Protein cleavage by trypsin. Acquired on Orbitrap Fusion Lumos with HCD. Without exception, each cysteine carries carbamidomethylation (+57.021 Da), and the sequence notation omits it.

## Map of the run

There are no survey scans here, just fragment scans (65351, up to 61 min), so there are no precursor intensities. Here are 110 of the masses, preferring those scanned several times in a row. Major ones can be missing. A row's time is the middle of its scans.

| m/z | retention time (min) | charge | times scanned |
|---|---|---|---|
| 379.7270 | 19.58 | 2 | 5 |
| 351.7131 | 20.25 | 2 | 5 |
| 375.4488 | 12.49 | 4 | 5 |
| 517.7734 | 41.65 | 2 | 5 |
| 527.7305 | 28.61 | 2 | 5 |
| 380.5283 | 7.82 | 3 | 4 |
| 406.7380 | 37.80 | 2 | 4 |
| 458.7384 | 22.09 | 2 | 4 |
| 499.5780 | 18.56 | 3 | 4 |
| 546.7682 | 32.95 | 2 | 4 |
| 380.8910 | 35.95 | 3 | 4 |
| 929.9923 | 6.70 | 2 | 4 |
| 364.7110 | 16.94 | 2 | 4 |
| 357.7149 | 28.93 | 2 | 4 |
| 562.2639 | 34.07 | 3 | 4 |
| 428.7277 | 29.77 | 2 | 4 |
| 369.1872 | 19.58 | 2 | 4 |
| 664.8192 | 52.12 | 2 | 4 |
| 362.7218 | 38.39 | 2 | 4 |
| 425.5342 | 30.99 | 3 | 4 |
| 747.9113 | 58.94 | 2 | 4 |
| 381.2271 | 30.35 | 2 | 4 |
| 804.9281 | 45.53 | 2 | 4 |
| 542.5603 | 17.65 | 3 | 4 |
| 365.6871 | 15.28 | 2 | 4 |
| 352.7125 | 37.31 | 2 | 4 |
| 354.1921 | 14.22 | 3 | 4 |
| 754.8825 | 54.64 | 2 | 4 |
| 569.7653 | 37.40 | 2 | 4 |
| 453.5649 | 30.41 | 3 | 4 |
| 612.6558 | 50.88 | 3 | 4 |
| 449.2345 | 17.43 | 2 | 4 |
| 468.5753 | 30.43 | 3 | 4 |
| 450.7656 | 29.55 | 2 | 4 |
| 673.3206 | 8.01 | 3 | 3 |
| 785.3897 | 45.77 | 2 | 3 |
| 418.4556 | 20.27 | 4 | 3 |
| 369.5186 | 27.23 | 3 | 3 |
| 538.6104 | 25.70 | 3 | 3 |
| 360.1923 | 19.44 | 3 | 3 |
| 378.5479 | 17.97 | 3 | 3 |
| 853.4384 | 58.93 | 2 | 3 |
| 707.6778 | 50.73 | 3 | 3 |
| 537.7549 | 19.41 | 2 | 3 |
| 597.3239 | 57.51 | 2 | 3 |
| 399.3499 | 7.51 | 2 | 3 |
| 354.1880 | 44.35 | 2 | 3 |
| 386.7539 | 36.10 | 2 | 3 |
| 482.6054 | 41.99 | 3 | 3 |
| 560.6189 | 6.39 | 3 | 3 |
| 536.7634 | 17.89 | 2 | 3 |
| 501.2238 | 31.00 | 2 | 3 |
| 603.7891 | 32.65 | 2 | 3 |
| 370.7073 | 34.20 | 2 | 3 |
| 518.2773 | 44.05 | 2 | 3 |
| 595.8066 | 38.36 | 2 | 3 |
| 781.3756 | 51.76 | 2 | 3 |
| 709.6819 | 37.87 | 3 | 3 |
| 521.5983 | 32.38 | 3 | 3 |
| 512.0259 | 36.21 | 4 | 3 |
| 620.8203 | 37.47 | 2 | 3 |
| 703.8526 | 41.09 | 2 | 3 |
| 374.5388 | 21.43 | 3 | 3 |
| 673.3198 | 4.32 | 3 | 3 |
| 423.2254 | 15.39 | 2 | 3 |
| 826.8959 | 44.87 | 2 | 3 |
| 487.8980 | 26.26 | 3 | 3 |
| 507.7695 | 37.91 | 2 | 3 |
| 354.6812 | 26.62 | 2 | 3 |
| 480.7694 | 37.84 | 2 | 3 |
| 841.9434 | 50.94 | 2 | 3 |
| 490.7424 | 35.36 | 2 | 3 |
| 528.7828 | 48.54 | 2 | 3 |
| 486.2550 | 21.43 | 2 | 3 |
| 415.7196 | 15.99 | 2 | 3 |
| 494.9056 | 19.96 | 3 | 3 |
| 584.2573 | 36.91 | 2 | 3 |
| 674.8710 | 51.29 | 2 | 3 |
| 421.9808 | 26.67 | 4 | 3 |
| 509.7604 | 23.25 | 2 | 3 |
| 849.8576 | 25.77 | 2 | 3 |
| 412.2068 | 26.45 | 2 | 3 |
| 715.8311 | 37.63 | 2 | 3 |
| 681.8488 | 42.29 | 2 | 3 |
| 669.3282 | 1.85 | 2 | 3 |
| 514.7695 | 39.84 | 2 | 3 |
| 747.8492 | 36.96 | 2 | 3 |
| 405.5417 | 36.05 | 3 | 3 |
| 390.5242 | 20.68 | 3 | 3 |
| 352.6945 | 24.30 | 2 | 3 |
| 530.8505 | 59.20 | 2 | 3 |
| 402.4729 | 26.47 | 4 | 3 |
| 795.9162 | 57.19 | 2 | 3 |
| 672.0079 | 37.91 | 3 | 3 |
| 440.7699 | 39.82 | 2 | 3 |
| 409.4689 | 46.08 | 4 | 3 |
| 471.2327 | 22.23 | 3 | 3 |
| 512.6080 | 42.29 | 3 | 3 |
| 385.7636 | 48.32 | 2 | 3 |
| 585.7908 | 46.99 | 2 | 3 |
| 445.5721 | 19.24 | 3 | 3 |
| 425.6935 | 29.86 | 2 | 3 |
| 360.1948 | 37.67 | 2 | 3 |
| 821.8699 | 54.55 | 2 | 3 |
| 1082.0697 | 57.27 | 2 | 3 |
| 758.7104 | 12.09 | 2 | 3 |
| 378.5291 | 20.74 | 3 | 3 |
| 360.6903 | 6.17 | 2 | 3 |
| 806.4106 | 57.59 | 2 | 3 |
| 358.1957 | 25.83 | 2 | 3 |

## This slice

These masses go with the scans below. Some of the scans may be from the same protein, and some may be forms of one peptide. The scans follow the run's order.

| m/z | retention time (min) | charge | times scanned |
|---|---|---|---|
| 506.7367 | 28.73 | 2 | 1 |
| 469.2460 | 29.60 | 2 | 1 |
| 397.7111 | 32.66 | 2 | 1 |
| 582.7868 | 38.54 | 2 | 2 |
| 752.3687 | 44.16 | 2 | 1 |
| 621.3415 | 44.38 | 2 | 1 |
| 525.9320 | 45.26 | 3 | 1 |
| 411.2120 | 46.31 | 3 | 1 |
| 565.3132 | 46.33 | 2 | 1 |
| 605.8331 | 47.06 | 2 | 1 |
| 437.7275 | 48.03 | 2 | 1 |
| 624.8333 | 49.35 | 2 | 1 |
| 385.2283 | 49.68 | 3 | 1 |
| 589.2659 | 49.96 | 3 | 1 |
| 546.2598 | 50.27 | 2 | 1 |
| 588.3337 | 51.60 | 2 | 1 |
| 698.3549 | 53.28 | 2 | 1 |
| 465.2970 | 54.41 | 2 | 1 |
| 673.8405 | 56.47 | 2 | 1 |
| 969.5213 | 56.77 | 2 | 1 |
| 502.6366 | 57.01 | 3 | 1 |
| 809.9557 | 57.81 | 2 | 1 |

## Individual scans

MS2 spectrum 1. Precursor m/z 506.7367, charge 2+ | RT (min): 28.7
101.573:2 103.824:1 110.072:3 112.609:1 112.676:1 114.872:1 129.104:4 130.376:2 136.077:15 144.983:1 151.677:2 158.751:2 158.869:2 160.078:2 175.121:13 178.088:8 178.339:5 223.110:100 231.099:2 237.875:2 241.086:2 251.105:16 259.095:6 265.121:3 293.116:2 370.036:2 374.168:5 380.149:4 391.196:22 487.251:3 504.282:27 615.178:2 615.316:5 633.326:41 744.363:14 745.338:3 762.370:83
Explained peaks: 175.121: y1 | 391.196: y3 | 504.282: y4 | 633.326: y5 | 762.370: y6 | 251.105: b2 | 380.149: b3 | 374.168: y3-17 | 487.251: y4-17 | 615.316: y5-18 | 744.363: y6-18 | 745.338: y6-17 | 223.110: a2 | 231.099: int EE-28 | 241.086: int EE-18 | 259.095: int EE | 265.121: int YE-28 | 293.116: int YE | 136.077: immonium Y
Proposed peptide: SYEEISER (prob. 99%)

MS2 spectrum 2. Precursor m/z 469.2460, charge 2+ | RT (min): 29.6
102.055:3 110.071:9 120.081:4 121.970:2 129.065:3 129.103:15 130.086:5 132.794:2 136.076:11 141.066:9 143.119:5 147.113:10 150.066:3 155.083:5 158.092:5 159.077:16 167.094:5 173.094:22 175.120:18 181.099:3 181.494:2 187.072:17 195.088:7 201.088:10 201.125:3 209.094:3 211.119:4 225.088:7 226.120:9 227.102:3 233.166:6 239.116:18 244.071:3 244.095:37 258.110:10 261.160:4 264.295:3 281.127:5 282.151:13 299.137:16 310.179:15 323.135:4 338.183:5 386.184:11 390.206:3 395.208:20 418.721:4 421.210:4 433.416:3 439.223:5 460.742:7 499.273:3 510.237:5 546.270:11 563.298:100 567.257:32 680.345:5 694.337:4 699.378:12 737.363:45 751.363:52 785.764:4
Explained peaks: 147.113: y1 | 310.179: y2 | 439.223: y3 | 699.378: y5 | 418.721: y6^2+ | 239.116: b2 | 386.184: b3 | 499.273: b4 | 129.103: y1-18 | 130.086: y1-17 | 421.210: y3-18 | 211.119: a2 | 102.055: immonium E | 110.071: immonium H | 120.081: immonium F | 136.076: immonium Y
Proposed peptide: THFIEYK (prob. 99%)
Probable co-eluting peptide: GEGMPQYR (2+), giving 175.120: y1 | 187.072: b2 | 244.095: b3 | 338.183: y2 | 563.298: y4 | 694.337: y5 | 751.363: y6

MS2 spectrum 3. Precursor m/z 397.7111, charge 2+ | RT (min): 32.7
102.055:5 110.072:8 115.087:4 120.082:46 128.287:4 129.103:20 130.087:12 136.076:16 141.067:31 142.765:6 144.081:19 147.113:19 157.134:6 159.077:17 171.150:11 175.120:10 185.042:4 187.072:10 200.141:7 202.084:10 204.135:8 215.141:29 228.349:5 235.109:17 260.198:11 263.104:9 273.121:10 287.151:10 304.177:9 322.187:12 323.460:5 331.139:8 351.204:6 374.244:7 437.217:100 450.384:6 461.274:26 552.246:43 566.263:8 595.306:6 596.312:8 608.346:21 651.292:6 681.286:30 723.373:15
Explained peaks: 147.113: y1 | 260.198: y2 | 374.244: y3 | 461.274: y4 | 608.346: y5 | 723.373: y6 | 187.072: b2 | 129.103: y1-18 | 130.087: y1-17 | 159.077: a2 | 120.082: immonium F
Proposed peptide: ADFSNIK (prob. 99%)

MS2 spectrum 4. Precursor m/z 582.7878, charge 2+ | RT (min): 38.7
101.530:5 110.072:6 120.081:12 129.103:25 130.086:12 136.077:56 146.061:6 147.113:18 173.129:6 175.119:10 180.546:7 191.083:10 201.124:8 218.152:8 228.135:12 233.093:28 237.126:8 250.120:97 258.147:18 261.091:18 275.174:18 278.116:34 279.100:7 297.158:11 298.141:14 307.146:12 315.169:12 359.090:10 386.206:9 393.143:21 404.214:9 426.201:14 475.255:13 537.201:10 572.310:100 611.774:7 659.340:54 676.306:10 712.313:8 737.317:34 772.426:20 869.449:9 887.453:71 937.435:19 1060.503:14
Explained peaks: 147.113: y1 | 275.174: y2 | 404.214: y3 | 475.255: y4 | 572.310: y5 | 659.340: y6 | 772.426: y7 | 887.453: y8 | 278.116: b2 | 393.143: b3 | 129.103: y1-18 | 130.086: y1-17 | 258.147: y2-17 | 386.206: y3-18 | 869.449: y8-18 | 261.091: b2-17 | 250.120: a2 | 173.129: int LS-28 | 201.124: int LS | 279.100: int YD | 298.141: int PAE | 426.201: int PAEQ | 136.077: immonium Y
Proposed peptide: NYDLSPAEQK (prob. 99%)

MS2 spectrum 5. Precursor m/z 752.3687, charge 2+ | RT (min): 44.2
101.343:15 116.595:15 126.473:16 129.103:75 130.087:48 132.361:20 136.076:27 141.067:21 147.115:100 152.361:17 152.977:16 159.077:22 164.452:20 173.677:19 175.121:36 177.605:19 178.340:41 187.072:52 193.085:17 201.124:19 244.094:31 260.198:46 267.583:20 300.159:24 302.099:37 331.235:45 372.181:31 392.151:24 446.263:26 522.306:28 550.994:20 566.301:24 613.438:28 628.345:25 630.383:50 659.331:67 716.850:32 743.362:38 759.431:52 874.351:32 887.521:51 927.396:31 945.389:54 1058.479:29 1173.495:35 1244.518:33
Explained peaks: 147.115: y1 | 260.198: y2 | 331.235: y3 | 446.263: y4 | 630.383: y6 | 759.431: y7 | 887.521: y8 | 566.301: y10^2+ | 659.331: y12^2+ | 716.850: y13^2+ | 187.072: b2 | 244.094: b3 | 874.351: b8 | 945.389: b9 | 1058.479: b10 | 1173.495: b11 | 1244.518: b12 | 129.103: y1-18 | 130.087: y1-17 | 159.077: a2 | 743.362: precursor-18^2+ | 300.159: int AIN(deam) | 302.099: int DGE
Proposed peptide: ADGEDEKEAIN(deam)AIK (prob. 99%)

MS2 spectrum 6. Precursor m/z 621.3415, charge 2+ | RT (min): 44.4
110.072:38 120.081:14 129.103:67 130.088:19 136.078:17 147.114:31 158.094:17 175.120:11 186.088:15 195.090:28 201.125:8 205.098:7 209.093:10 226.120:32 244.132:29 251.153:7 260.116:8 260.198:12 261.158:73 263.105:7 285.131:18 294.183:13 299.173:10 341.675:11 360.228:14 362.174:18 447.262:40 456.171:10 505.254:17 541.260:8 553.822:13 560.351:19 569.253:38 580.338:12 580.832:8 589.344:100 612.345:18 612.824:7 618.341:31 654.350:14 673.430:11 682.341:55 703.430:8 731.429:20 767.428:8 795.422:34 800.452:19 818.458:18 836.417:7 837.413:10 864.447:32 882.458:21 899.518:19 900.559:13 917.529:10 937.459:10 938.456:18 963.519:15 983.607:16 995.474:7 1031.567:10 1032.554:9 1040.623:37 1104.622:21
Explained peaks: 147.114: y1 | 261.158: y2 | 360.228: y3 | 447.262: y4 | 560.351: y5 | 673.430: y6 | 900.559: y8 | 1104.622: y10 | 195.090: b2 | 456.171: b4 | 569.253: b5 | 285.131: b5^2+ | 682.341: b6 | 341.675: b6^2+ | 795.422: b7 | 882.458: b8 | 129.103: y1-18 | 130.088: y1-17 | 244.132: y2-17 | 1040.623: y10-64 | 505.254: b5-64 | 618.341: b6-64 | 731.429: b7-64 | 818.458: b8-64 | 864.447: b8-18 | 917.529: b9-64 | 963.519: b9-18 | 1031.567: b10-64 | 541.260: a5 | 654.350: a6 | 767.428: a7 | 589.344: precursor-64^2+ | 612.824: precursor-17^2+ | 201.125: int LS | 110.072: immonium H
Proposed peptide: HGM(ox)NLLLSVNK (prob. 99%)

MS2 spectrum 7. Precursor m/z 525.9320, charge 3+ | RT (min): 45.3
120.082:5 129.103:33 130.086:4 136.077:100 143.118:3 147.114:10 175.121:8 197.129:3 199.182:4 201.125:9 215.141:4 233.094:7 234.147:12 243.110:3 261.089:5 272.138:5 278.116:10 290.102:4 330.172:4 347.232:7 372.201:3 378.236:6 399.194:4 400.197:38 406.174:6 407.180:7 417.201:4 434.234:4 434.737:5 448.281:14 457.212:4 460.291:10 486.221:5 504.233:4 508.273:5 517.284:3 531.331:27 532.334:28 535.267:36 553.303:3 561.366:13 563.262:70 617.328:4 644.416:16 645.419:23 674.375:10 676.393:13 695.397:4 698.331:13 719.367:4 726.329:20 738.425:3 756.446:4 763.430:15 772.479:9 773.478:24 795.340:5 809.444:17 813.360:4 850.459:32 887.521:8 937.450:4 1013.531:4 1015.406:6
Explained peaks: 147.114: y1 | 234.147: y2 | 347.232: y3 | 448.281: y4 | 561.366: y5 | 676.393: y6 | 763.430: y7 | 850.459: y8 | 1013.531: y9 | 272.138: b2 | 400.197: b3 | 563.262: b4 | 726.329: b5 | 813.360: b6 | 407.180: b6^2+ | 129.103: y1-18 | 130.086: y1-17 | 372.201: a3 | 535.267: a4 | 698.331: a5 | 197.129: int IT-18 | 201.125: int LS | 215.141: int IT | 290.102: int SSD | 330.172: int DIT | 417.201: int SDIT | 136.077: immonium Y
Proposed peptide: RDQYYSSDITLSK (prob. 99%)

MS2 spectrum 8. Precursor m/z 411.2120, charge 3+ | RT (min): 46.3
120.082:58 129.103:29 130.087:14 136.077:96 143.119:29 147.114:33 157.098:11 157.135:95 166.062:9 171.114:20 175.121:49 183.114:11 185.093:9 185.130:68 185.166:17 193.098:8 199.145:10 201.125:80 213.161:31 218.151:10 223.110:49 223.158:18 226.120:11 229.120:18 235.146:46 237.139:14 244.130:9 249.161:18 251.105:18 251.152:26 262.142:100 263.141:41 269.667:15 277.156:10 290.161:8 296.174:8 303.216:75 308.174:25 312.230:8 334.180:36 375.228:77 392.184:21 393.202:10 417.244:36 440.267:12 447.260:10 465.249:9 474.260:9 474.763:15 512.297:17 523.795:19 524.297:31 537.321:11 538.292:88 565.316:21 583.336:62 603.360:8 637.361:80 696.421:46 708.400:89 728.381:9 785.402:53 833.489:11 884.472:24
Explained peaks: 175.121: y1 | 303.216: y2 | 565.316: y4 | 728.381: y5 | 785.402: y6 | 393.202: y6^2+ | 884.472: y7 | 185.093: b2 | 157.098: a2 | 120.082: immonium F | 136.077: immonium Y
Proposed peptide: PSYVGYFDKR (prob. 99%)

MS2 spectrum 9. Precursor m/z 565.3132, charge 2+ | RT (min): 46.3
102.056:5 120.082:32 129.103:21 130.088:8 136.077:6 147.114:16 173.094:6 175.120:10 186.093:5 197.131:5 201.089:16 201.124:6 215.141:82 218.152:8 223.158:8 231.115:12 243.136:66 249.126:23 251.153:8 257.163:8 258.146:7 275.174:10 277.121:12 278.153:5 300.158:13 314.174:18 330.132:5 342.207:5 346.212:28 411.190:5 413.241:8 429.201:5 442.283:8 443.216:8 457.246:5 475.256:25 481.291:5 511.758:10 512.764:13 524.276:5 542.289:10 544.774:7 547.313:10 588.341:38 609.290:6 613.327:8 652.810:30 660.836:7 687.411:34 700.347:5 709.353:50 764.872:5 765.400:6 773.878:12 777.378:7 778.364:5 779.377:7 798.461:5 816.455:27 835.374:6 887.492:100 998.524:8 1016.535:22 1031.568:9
Explained peaks: 147.114: y1 | 275.174: y2 | 346.212: y3 | 475.256: y4 | 588.341: y5 | 687.411: y6 | 816.455: y7 | 887.492: y8 | 1016.535: y9 | 243.136: b2 | 314.174: b3 | 443.216: b4 | 542.289: b5 | 129.103: y1-18 | 130.088: y1-17 | 257.163: y2-18 | 258.146: y2-17 | 457.246: y4-18 | 998.524: y9-18 | 524.276: b5-18 | 215.141: a2 | 173.094: int EA-28 | 201.089: int EA | 300.158: int AEV | 330.132: int EAE | 342.207: int EVL | 413.241: int AEVL | 429.201: int EAEV | 102.056: immonium E
Proposed peptide: LEAEVLEAQK (prob. 99%)

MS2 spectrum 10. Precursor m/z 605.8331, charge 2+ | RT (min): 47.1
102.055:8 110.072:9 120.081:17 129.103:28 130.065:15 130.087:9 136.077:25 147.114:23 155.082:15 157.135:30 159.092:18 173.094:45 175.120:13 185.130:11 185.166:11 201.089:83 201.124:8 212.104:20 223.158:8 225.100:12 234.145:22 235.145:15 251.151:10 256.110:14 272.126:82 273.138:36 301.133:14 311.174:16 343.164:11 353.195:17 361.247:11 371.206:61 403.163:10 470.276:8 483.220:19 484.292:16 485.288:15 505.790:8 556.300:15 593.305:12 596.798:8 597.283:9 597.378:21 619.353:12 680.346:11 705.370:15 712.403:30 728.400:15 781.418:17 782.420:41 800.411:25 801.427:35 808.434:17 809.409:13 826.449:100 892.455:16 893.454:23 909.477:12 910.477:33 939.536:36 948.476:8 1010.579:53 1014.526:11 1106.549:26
Explained peaks: 147.114: y1 | 234.145: y2 | 371.206: y3 | 484.292: y4 | 597.378: y5 | 712.403: y6 | 826.449: y7 | 939.536: y8 | 470.276: y8^2+ | 1010.579: y9 | 505.790: y9^2+ | 201.089: b2 | 272.126: b3 | 129.103: y1-18 | 130.087: y1-17 | 353.195: y3-18 | 808.434: y7-18 | 173.094: a2 | 157.135: int AI-28 | 185.130: int AI | 223.158: int IH-28 | 225.100: int HS | 251.151: int IH | 343.164: int IND | 102.055: immonium E | 110.072: immonium H
Proposed peptide: AEAINDLIHSK (prob. 99%)

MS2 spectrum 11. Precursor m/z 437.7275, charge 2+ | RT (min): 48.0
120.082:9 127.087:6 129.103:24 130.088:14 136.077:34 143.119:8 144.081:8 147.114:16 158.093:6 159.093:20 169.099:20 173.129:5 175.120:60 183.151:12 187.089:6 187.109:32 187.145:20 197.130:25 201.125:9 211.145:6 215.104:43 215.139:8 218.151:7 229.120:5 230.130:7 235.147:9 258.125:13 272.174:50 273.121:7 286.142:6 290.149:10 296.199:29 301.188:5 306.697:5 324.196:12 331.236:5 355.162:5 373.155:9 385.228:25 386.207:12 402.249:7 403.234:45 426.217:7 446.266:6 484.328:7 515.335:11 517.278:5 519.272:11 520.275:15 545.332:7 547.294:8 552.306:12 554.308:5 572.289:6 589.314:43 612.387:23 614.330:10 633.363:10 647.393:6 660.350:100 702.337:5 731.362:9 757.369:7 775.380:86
Explained peaks: 175.120: y1 | 290.149: y2 | 403.234: y3 | 589.314: y4 | 660.350: y5 | 775.380: y6 | 215.104: b2 | 286.142: b3 | 158.093: y1-17 | 273.121: y2-17 | 386.207: y3-17 | 572.289: y4-17 | 757.369: y6-18 | 187.109: a2 | 201.125: int LD-28 | 229.120: int LD | 230.130: int AW-28 | 258.125: int AW | 373.155: int N(deam)AW | 159.093: immonium W
Proposed peptide: VN(deam)AWLDR (prob. 99%)

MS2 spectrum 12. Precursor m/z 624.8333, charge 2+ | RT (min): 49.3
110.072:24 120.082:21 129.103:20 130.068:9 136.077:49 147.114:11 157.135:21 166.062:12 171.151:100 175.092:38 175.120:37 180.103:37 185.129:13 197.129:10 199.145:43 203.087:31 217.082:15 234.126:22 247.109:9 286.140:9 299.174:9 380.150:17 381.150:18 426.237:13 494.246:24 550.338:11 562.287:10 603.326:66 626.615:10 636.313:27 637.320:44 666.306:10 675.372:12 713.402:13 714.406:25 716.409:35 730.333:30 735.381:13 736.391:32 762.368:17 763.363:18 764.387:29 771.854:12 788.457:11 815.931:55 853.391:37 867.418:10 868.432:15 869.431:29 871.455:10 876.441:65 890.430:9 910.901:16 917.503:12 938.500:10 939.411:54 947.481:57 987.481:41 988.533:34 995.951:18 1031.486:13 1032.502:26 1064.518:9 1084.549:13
Explained peaks: 147.114: y1 | 562.287: y5 | 675.372: y6 | 788.457: y7 | 917.503: y8 | 988.533: y9 | 129.103: y1-18 | 197.129: b2-64 | 1084.549: b10-18
Proposed peptide: IM(ox)AEIISNDVK (prob. 90%)

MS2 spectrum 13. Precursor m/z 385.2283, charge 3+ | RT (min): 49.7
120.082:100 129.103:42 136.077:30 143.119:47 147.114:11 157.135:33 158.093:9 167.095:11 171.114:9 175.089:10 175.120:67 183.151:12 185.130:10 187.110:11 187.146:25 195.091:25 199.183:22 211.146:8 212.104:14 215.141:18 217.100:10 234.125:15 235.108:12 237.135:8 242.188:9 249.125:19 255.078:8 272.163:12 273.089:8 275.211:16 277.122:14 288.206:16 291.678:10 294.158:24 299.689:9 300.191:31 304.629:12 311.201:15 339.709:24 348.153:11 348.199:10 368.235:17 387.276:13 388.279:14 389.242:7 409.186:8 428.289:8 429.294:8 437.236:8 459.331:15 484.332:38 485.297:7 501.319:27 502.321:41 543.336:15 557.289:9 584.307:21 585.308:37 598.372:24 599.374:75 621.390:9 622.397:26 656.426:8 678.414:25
Explained peaks: 147.114: y1 | 275.211: y2 | 459.331: y4 | 622.397: y5 | 277.122: b2 | 348.153: b3 | 129.103: y1-18 | 249.125: a2 | 120.082: immonium F | 136.077: immonium Y
Proposed peptide: FEAAIYALKK (prob. 99%)

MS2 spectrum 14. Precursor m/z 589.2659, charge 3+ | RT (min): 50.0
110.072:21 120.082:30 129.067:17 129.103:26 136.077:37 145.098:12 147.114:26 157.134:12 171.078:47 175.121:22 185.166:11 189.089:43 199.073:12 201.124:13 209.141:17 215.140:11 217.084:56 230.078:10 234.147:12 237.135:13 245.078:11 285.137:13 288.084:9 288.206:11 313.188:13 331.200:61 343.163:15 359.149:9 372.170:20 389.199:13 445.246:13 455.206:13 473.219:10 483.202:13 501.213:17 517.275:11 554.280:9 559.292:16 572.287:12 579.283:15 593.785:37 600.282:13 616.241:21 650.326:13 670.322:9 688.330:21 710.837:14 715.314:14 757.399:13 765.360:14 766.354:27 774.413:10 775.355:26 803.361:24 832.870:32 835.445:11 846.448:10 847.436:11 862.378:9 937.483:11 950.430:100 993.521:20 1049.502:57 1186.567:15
Explained peaks: 147.114: y1 | 234.147: y2 | 331.200: y3 | 445.246: y4 | 559.292: y5 | 688.330: y6 | 803.361: y7 | 950.430: y8 | 1049.502: y9 | 1186.567: y10 | 593.785: y10^2+ | 710.837: y12^2+ | 775.355: y13^2+ | 832.870: y14^2+ | 217.084: b2 | 359.149: b6^2+ | 129.103: y1-18 | 313.188: y3-18 | 670.322: y6-18 | 766.354: y13-18^2+ | 199.073: b2-18 | 189.089: a2 | 209.141: int HV-28 | 237.135: int HV | 245.078: int DE | 285.137: int FH | 372.170: int SFH | 501.213: int ESFH | 110.072: immonium H | 120.082: immonium F
Proposed peptide: TDESFHVFDENNPSK (prob. 99%)

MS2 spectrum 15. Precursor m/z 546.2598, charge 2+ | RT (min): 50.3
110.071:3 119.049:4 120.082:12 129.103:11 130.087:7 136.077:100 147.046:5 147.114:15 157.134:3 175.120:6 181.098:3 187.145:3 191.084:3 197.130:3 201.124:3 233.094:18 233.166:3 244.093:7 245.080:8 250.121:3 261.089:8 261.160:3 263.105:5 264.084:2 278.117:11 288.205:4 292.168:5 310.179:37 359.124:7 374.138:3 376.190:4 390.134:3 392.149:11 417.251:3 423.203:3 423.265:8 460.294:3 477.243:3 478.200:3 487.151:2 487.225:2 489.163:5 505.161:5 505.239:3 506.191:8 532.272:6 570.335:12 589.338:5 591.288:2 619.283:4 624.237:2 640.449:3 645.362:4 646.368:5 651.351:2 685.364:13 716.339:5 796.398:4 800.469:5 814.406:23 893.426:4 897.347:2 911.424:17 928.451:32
Explained peaks: 147.114: y1 | 310.179: y2 | 423.265: y3 | 570.335: y4 | 685.364: y5 | 814.406: y6 | 928.451: y7 | 278.117: b2 | 129.103: y1-18 | 130.087: y1-17 | 292.168: y2-18 | 796.398: y6-18 | 911.424: y7-17 | 261.089: b2-17 | 390.134: b3-17 | 505.161: b4-17 | 250.121: a2 | 233.166: int FI-28 | 244.093: int NE | 245.080: int ED | 261.160: int FI | 263.105: int DF | 359.124: int NED | 374.138: int EDF-18 | 376.190: int DFI | 392.149: int EDF | 505.239: int EDFI | 506.191: int NEDF | 120.082: immonium F | 136.077: immonium Y
Proposed peptide: YNEDFIYK (prob. 99%)

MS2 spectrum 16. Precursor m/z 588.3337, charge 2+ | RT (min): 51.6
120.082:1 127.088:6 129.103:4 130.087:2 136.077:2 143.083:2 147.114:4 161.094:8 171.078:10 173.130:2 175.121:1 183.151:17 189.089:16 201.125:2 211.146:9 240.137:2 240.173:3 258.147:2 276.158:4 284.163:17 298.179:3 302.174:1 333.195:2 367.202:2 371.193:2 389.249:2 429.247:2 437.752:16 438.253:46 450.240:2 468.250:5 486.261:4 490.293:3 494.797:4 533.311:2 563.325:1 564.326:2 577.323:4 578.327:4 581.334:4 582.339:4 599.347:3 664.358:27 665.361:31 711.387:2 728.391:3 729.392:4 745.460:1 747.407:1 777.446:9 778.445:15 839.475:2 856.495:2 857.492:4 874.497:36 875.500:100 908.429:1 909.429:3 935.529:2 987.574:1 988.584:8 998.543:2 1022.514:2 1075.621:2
Explained peaks: 147.114: y1 | 276.158: y2 | 490.293: y4 | 577.323: y5 | 664.358: y6 | 777.446: y7 | 874.497: y8 | 437.752: y8^2+ | 987.574: y9 | 189.089: b2 | 302.174: b3 | 599.347: b6 | 129.103: y1-18 | 130.087: y1-17 | 258.147: y2-18 | 171.078: b2-18 | 284.163: b3-18 | 581.334: b6-18 | 161.094: a2 | 298.179: int SLP | 486.261: int PISST
Proposed peptide: TSLPISSTIEK (prob. 99%)

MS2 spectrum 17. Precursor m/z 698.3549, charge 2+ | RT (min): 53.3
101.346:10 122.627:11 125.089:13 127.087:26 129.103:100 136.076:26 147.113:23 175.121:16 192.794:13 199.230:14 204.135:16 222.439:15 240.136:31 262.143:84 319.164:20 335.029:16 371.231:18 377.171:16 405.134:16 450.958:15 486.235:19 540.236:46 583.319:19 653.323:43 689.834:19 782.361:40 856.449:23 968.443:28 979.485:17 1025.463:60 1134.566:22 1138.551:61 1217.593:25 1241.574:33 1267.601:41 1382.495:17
Explained peaks: 147.113: y1 | 262.143: y2 | 377.171: y3 | 540.236: y4 | 653.323: y5 | 782.361: y6 | 968.443: y7 | 1025.463: y8 | 1138.551: y9 | 1267.601: y10 | 371.231: b3 | 856.449: b7 | 1134.566: b9 | 129.103: y1-18 | 240.136: b2-18 | 689.834: precursor-17^2+ | 136.076: immonium Y
Proposed peptide: KELGWELYDDK (prob. 90%)

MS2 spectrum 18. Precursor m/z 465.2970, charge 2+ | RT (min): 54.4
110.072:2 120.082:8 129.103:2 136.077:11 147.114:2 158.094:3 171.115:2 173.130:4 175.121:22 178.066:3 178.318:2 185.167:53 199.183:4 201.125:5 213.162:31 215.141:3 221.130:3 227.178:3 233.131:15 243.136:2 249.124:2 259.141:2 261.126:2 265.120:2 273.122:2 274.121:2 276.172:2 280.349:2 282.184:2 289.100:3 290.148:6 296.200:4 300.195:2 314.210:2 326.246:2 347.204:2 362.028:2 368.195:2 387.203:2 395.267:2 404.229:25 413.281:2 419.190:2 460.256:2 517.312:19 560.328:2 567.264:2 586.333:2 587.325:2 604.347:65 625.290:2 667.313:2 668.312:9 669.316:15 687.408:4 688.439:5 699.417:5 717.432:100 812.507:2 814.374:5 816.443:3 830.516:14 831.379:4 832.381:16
Explained peaks: 175.121: y1 | 276.172: y2 | 347.204: y3 | 404.229: y4 | 517.312: y5 | 604.347: y6 | 717.432: y7 | 830.516: y8 | 213.162: b2 | 326.246: b3 | 413.281: b4 | 158.094: y1-17 | 259.141: y2-17 | 387.203: y4-17 | 586.333: y6-18 | 587.325: y6-17 | 699.417: y7-18 | 812.507: y8-18 | 395.267: b4-18 | 185.167: a2 | 171.115: int LG | 173.130: int LS-28 | 199.183: int LL-28 | 201.125: int LS | 227.178: int LL | 296.200: int LLS-18 | 314.210: int LLS
Proposed peptide: VLLSLGATR (prob. 99%)

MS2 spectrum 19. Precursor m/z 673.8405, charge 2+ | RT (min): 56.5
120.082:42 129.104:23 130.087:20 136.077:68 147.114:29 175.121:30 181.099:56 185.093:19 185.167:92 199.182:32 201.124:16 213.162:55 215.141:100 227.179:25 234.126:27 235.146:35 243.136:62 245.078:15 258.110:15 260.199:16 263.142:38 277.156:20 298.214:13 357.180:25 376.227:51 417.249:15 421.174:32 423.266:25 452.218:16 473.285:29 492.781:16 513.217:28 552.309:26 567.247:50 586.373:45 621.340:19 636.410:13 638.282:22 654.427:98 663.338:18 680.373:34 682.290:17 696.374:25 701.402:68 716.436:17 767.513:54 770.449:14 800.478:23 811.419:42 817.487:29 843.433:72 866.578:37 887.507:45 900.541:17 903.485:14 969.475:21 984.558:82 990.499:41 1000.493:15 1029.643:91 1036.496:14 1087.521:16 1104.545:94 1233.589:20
Explained peaks: 147.114: y1 | 260.199: y2 | 423.266: y3 | 552.309: y4 | 680.373: y5 | 843.433: y6 | 990.499: y7 | 1104.545: y8 | 1233.589: y9 | 243.136: b2 | 357.180: b3 | 129.104: y1-18 | 130.087: y1-17 | 663.338: y5-17 | 1087.521: y8-17 | 215.141: a2 | 421.174: int YQE | 120.082: immonium F | 136.077: immonium Y
Proposed peptide: LENFYQEYLK (prob. 99%)

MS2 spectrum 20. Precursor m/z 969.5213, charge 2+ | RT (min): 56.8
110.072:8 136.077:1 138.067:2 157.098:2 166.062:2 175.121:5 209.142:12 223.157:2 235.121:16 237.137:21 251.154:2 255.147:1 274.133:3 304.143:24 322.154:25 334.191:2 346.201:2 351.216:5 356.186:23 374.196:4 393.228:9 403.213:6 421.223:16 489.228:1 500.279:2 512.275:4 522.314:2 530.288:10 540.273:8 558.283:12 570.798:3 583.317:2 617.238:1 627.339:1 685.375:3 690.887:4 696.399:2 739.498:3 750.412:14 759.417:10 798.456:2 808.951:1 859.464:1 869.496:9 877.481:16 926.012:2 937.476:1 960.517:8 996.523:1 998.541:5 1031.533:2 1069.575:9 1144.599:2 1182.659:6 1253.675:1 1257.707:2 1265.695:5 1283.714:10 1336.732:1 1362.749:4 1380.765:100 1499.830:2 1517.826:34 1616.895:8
Explained peaks: 175.121: y1 | 685.375: y5 | 798.456: y6 | 869.496: y7 | 998.541: y8 | 1069.575: y9 | 1182.659: y10 | 1283.714: y11 | 1380.765: y12 | 690.887: y12^2+ | 1517.826: y13 | 759.417: y13^2+ | 1616.895: y14 | 808.951: y14^2+ | 877.481: y15^2+ | 926.012: y16^2+ | 322.154: b3 | 421.223: b4 | 558.283: b5 | 570.798: b11^2+ | 1253.675: b12 | 627.339: b12^2+ | 583.317: y10-17^2+ | 1265.695: y11-18 | 1362.749: y12-18 | 750.412: y13-18^2+ | 304.143: b3-18 | 403.213: b4-18 | 540.273: b5-18 | 157.098: a2 | 393.228: a4 | 530.288: a5 | 960.517: precursor-18^2+ | 209.142: int HV-28 | 235.121: int PH | 237.137: int HV | 334.191: int PHV | 374.196: int HVH | 512.275: int PTLAE | 110.072: immonium H | 136.077: immonium Y
Proposed peptide: SPHVHPTLAEALYYAIR (prob. 99%)

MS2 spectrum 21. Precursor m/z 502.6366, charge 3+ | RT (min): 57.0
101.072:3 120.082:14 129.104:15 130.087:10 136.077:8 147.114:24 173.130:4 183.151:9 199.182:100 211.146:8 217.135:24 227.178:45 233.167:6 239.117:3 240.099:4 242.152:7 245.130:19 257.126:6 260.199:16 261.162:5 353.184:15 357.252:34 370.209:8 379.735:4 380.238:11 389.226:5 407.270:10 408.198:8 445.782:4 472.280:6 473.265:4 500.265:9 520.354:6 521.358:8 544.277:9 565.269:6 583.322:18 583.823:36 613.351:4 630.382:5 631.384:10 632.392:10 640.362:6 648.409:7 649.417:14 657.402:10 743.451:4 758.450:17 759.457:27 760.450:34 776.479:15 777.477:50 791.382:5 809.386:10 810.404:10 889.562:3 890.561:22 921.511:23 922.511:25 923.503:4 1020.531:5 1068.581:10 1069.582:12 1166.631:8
Explained peaks: 147.114: y1 | 260.199: y2 | 357.252: y3 | 472.280: y4 | 657.402: y6 | 758.450: y7 | 921.511: y8 | 1068.581: y9 | 583.322: y10^2+ | 227.178: b2 | 129.104: y1-18 | 130.087: y1-17 | 199.182: a2 | 408.198: int PFY | 120.082: immonium F | 136.077: immonium Y | 583.823: y10^2+ 13C | 759.457: y7 13C | 922.511: y8 13C | 1069.582: y9 13C
Proposed peptide: ILIPFYTGKDPLK at M+1 (prob. 99%)

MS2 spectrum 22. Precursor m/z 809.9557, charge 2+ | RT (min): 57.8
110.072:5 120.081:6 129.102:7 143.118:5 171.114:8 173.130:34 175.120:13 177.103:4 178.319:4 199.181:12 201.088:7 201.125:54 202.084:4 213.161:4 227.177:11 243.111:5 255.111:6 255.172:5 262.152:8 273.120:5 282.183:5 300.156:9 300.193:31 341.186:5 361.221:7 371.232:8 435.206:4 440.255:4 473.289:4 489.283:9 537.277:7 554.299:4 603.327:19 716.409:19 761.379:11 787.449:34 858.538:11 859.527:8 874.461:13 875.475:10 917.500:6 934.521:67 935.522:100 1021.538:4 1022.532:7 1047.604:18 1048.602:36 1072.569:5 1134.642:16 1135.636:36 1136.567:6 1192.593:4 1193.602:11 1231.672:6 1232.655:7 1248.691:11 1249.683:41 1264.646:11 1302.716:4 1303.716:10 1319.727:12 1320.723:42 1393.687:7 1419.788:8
Explained peaks: 175.120: y1 | 262.152: y2 | 361.221: y3 | 489.283: y4 | 603.327: y5 | 716.409: y6 | 787.449: y7 | 934.521: y8 | 1047.604: y9 | 1134.642: y10 | 1248.691: y11 | 1319.727: y12 | 201.125: b2 | 300.193: b3 | 371.232: b4 | 917.500: y8-17 | 282.183: b3-18 | 554.299: b6-18 | 173.130: a2 | 143.118: int VA-28 | 171.114: int VA | 202.084: int NS | 213.161: int LV | 243.111: int NQ | 255.111: int ANS-18 | 273.120: int ANS | 120.081: immonium F
Proposed peptide: SLVANSIFALNQVSR (prob. 99%)
Probable co-eluting peptide: LLEAGNFICQALNR (2+), giving 227.177: b2 | 473.289: y4 | 761.379: y6 | 874.461: y7 | 1021.538: y8 | 1192.593: y10

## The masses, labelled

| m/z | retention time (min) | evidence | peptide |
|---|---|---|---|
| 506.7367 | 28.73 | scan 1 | SYEEISER |
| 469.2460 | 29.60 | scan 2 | THFIEYK |
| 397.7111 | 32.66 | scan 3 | ADFSNIK |
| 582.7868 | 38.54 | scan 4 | NYDLSPAEQK |
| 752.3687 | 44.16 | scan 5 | ADGEDEKEAIN(deam)AIK |
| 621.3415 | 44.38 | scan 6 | HGM(ox)NLLLSVNK |
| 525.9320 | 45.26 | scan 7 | RDQYYSSDITLSK |
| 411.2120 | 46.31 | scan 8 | PSYVGYFDKR |
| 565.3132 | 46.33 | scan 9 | LEAEVLEAQK |
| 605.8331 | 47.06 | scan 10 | AEAINDLIHSK |
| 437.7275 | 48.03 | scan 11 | VN(deam)AWLDR |
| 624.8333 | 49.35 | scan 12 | IM(ox)AEIISNDVK |
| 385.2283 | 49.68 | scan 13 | FEAAIYALKK |
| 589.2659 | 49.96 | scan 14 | TDESFHVFDENNPSK |
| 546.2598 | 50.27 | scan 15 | YNEDFIYK |
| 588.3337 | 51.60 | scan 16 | TSLPISSTIEK |
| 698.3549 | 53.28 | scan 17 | KELGWELYDDK |
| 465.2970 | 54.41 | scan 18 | VLLSLGATR |
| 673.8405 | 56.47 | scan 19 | LENFYQEYLK |
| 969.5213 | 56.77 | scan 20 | SPHVHPTLAEALYYAIR |
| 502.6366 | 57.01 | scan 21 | ILIPFYTGKDPLK at M+1 |
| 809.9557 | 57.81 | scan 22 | SLVANSIFALNQVSR |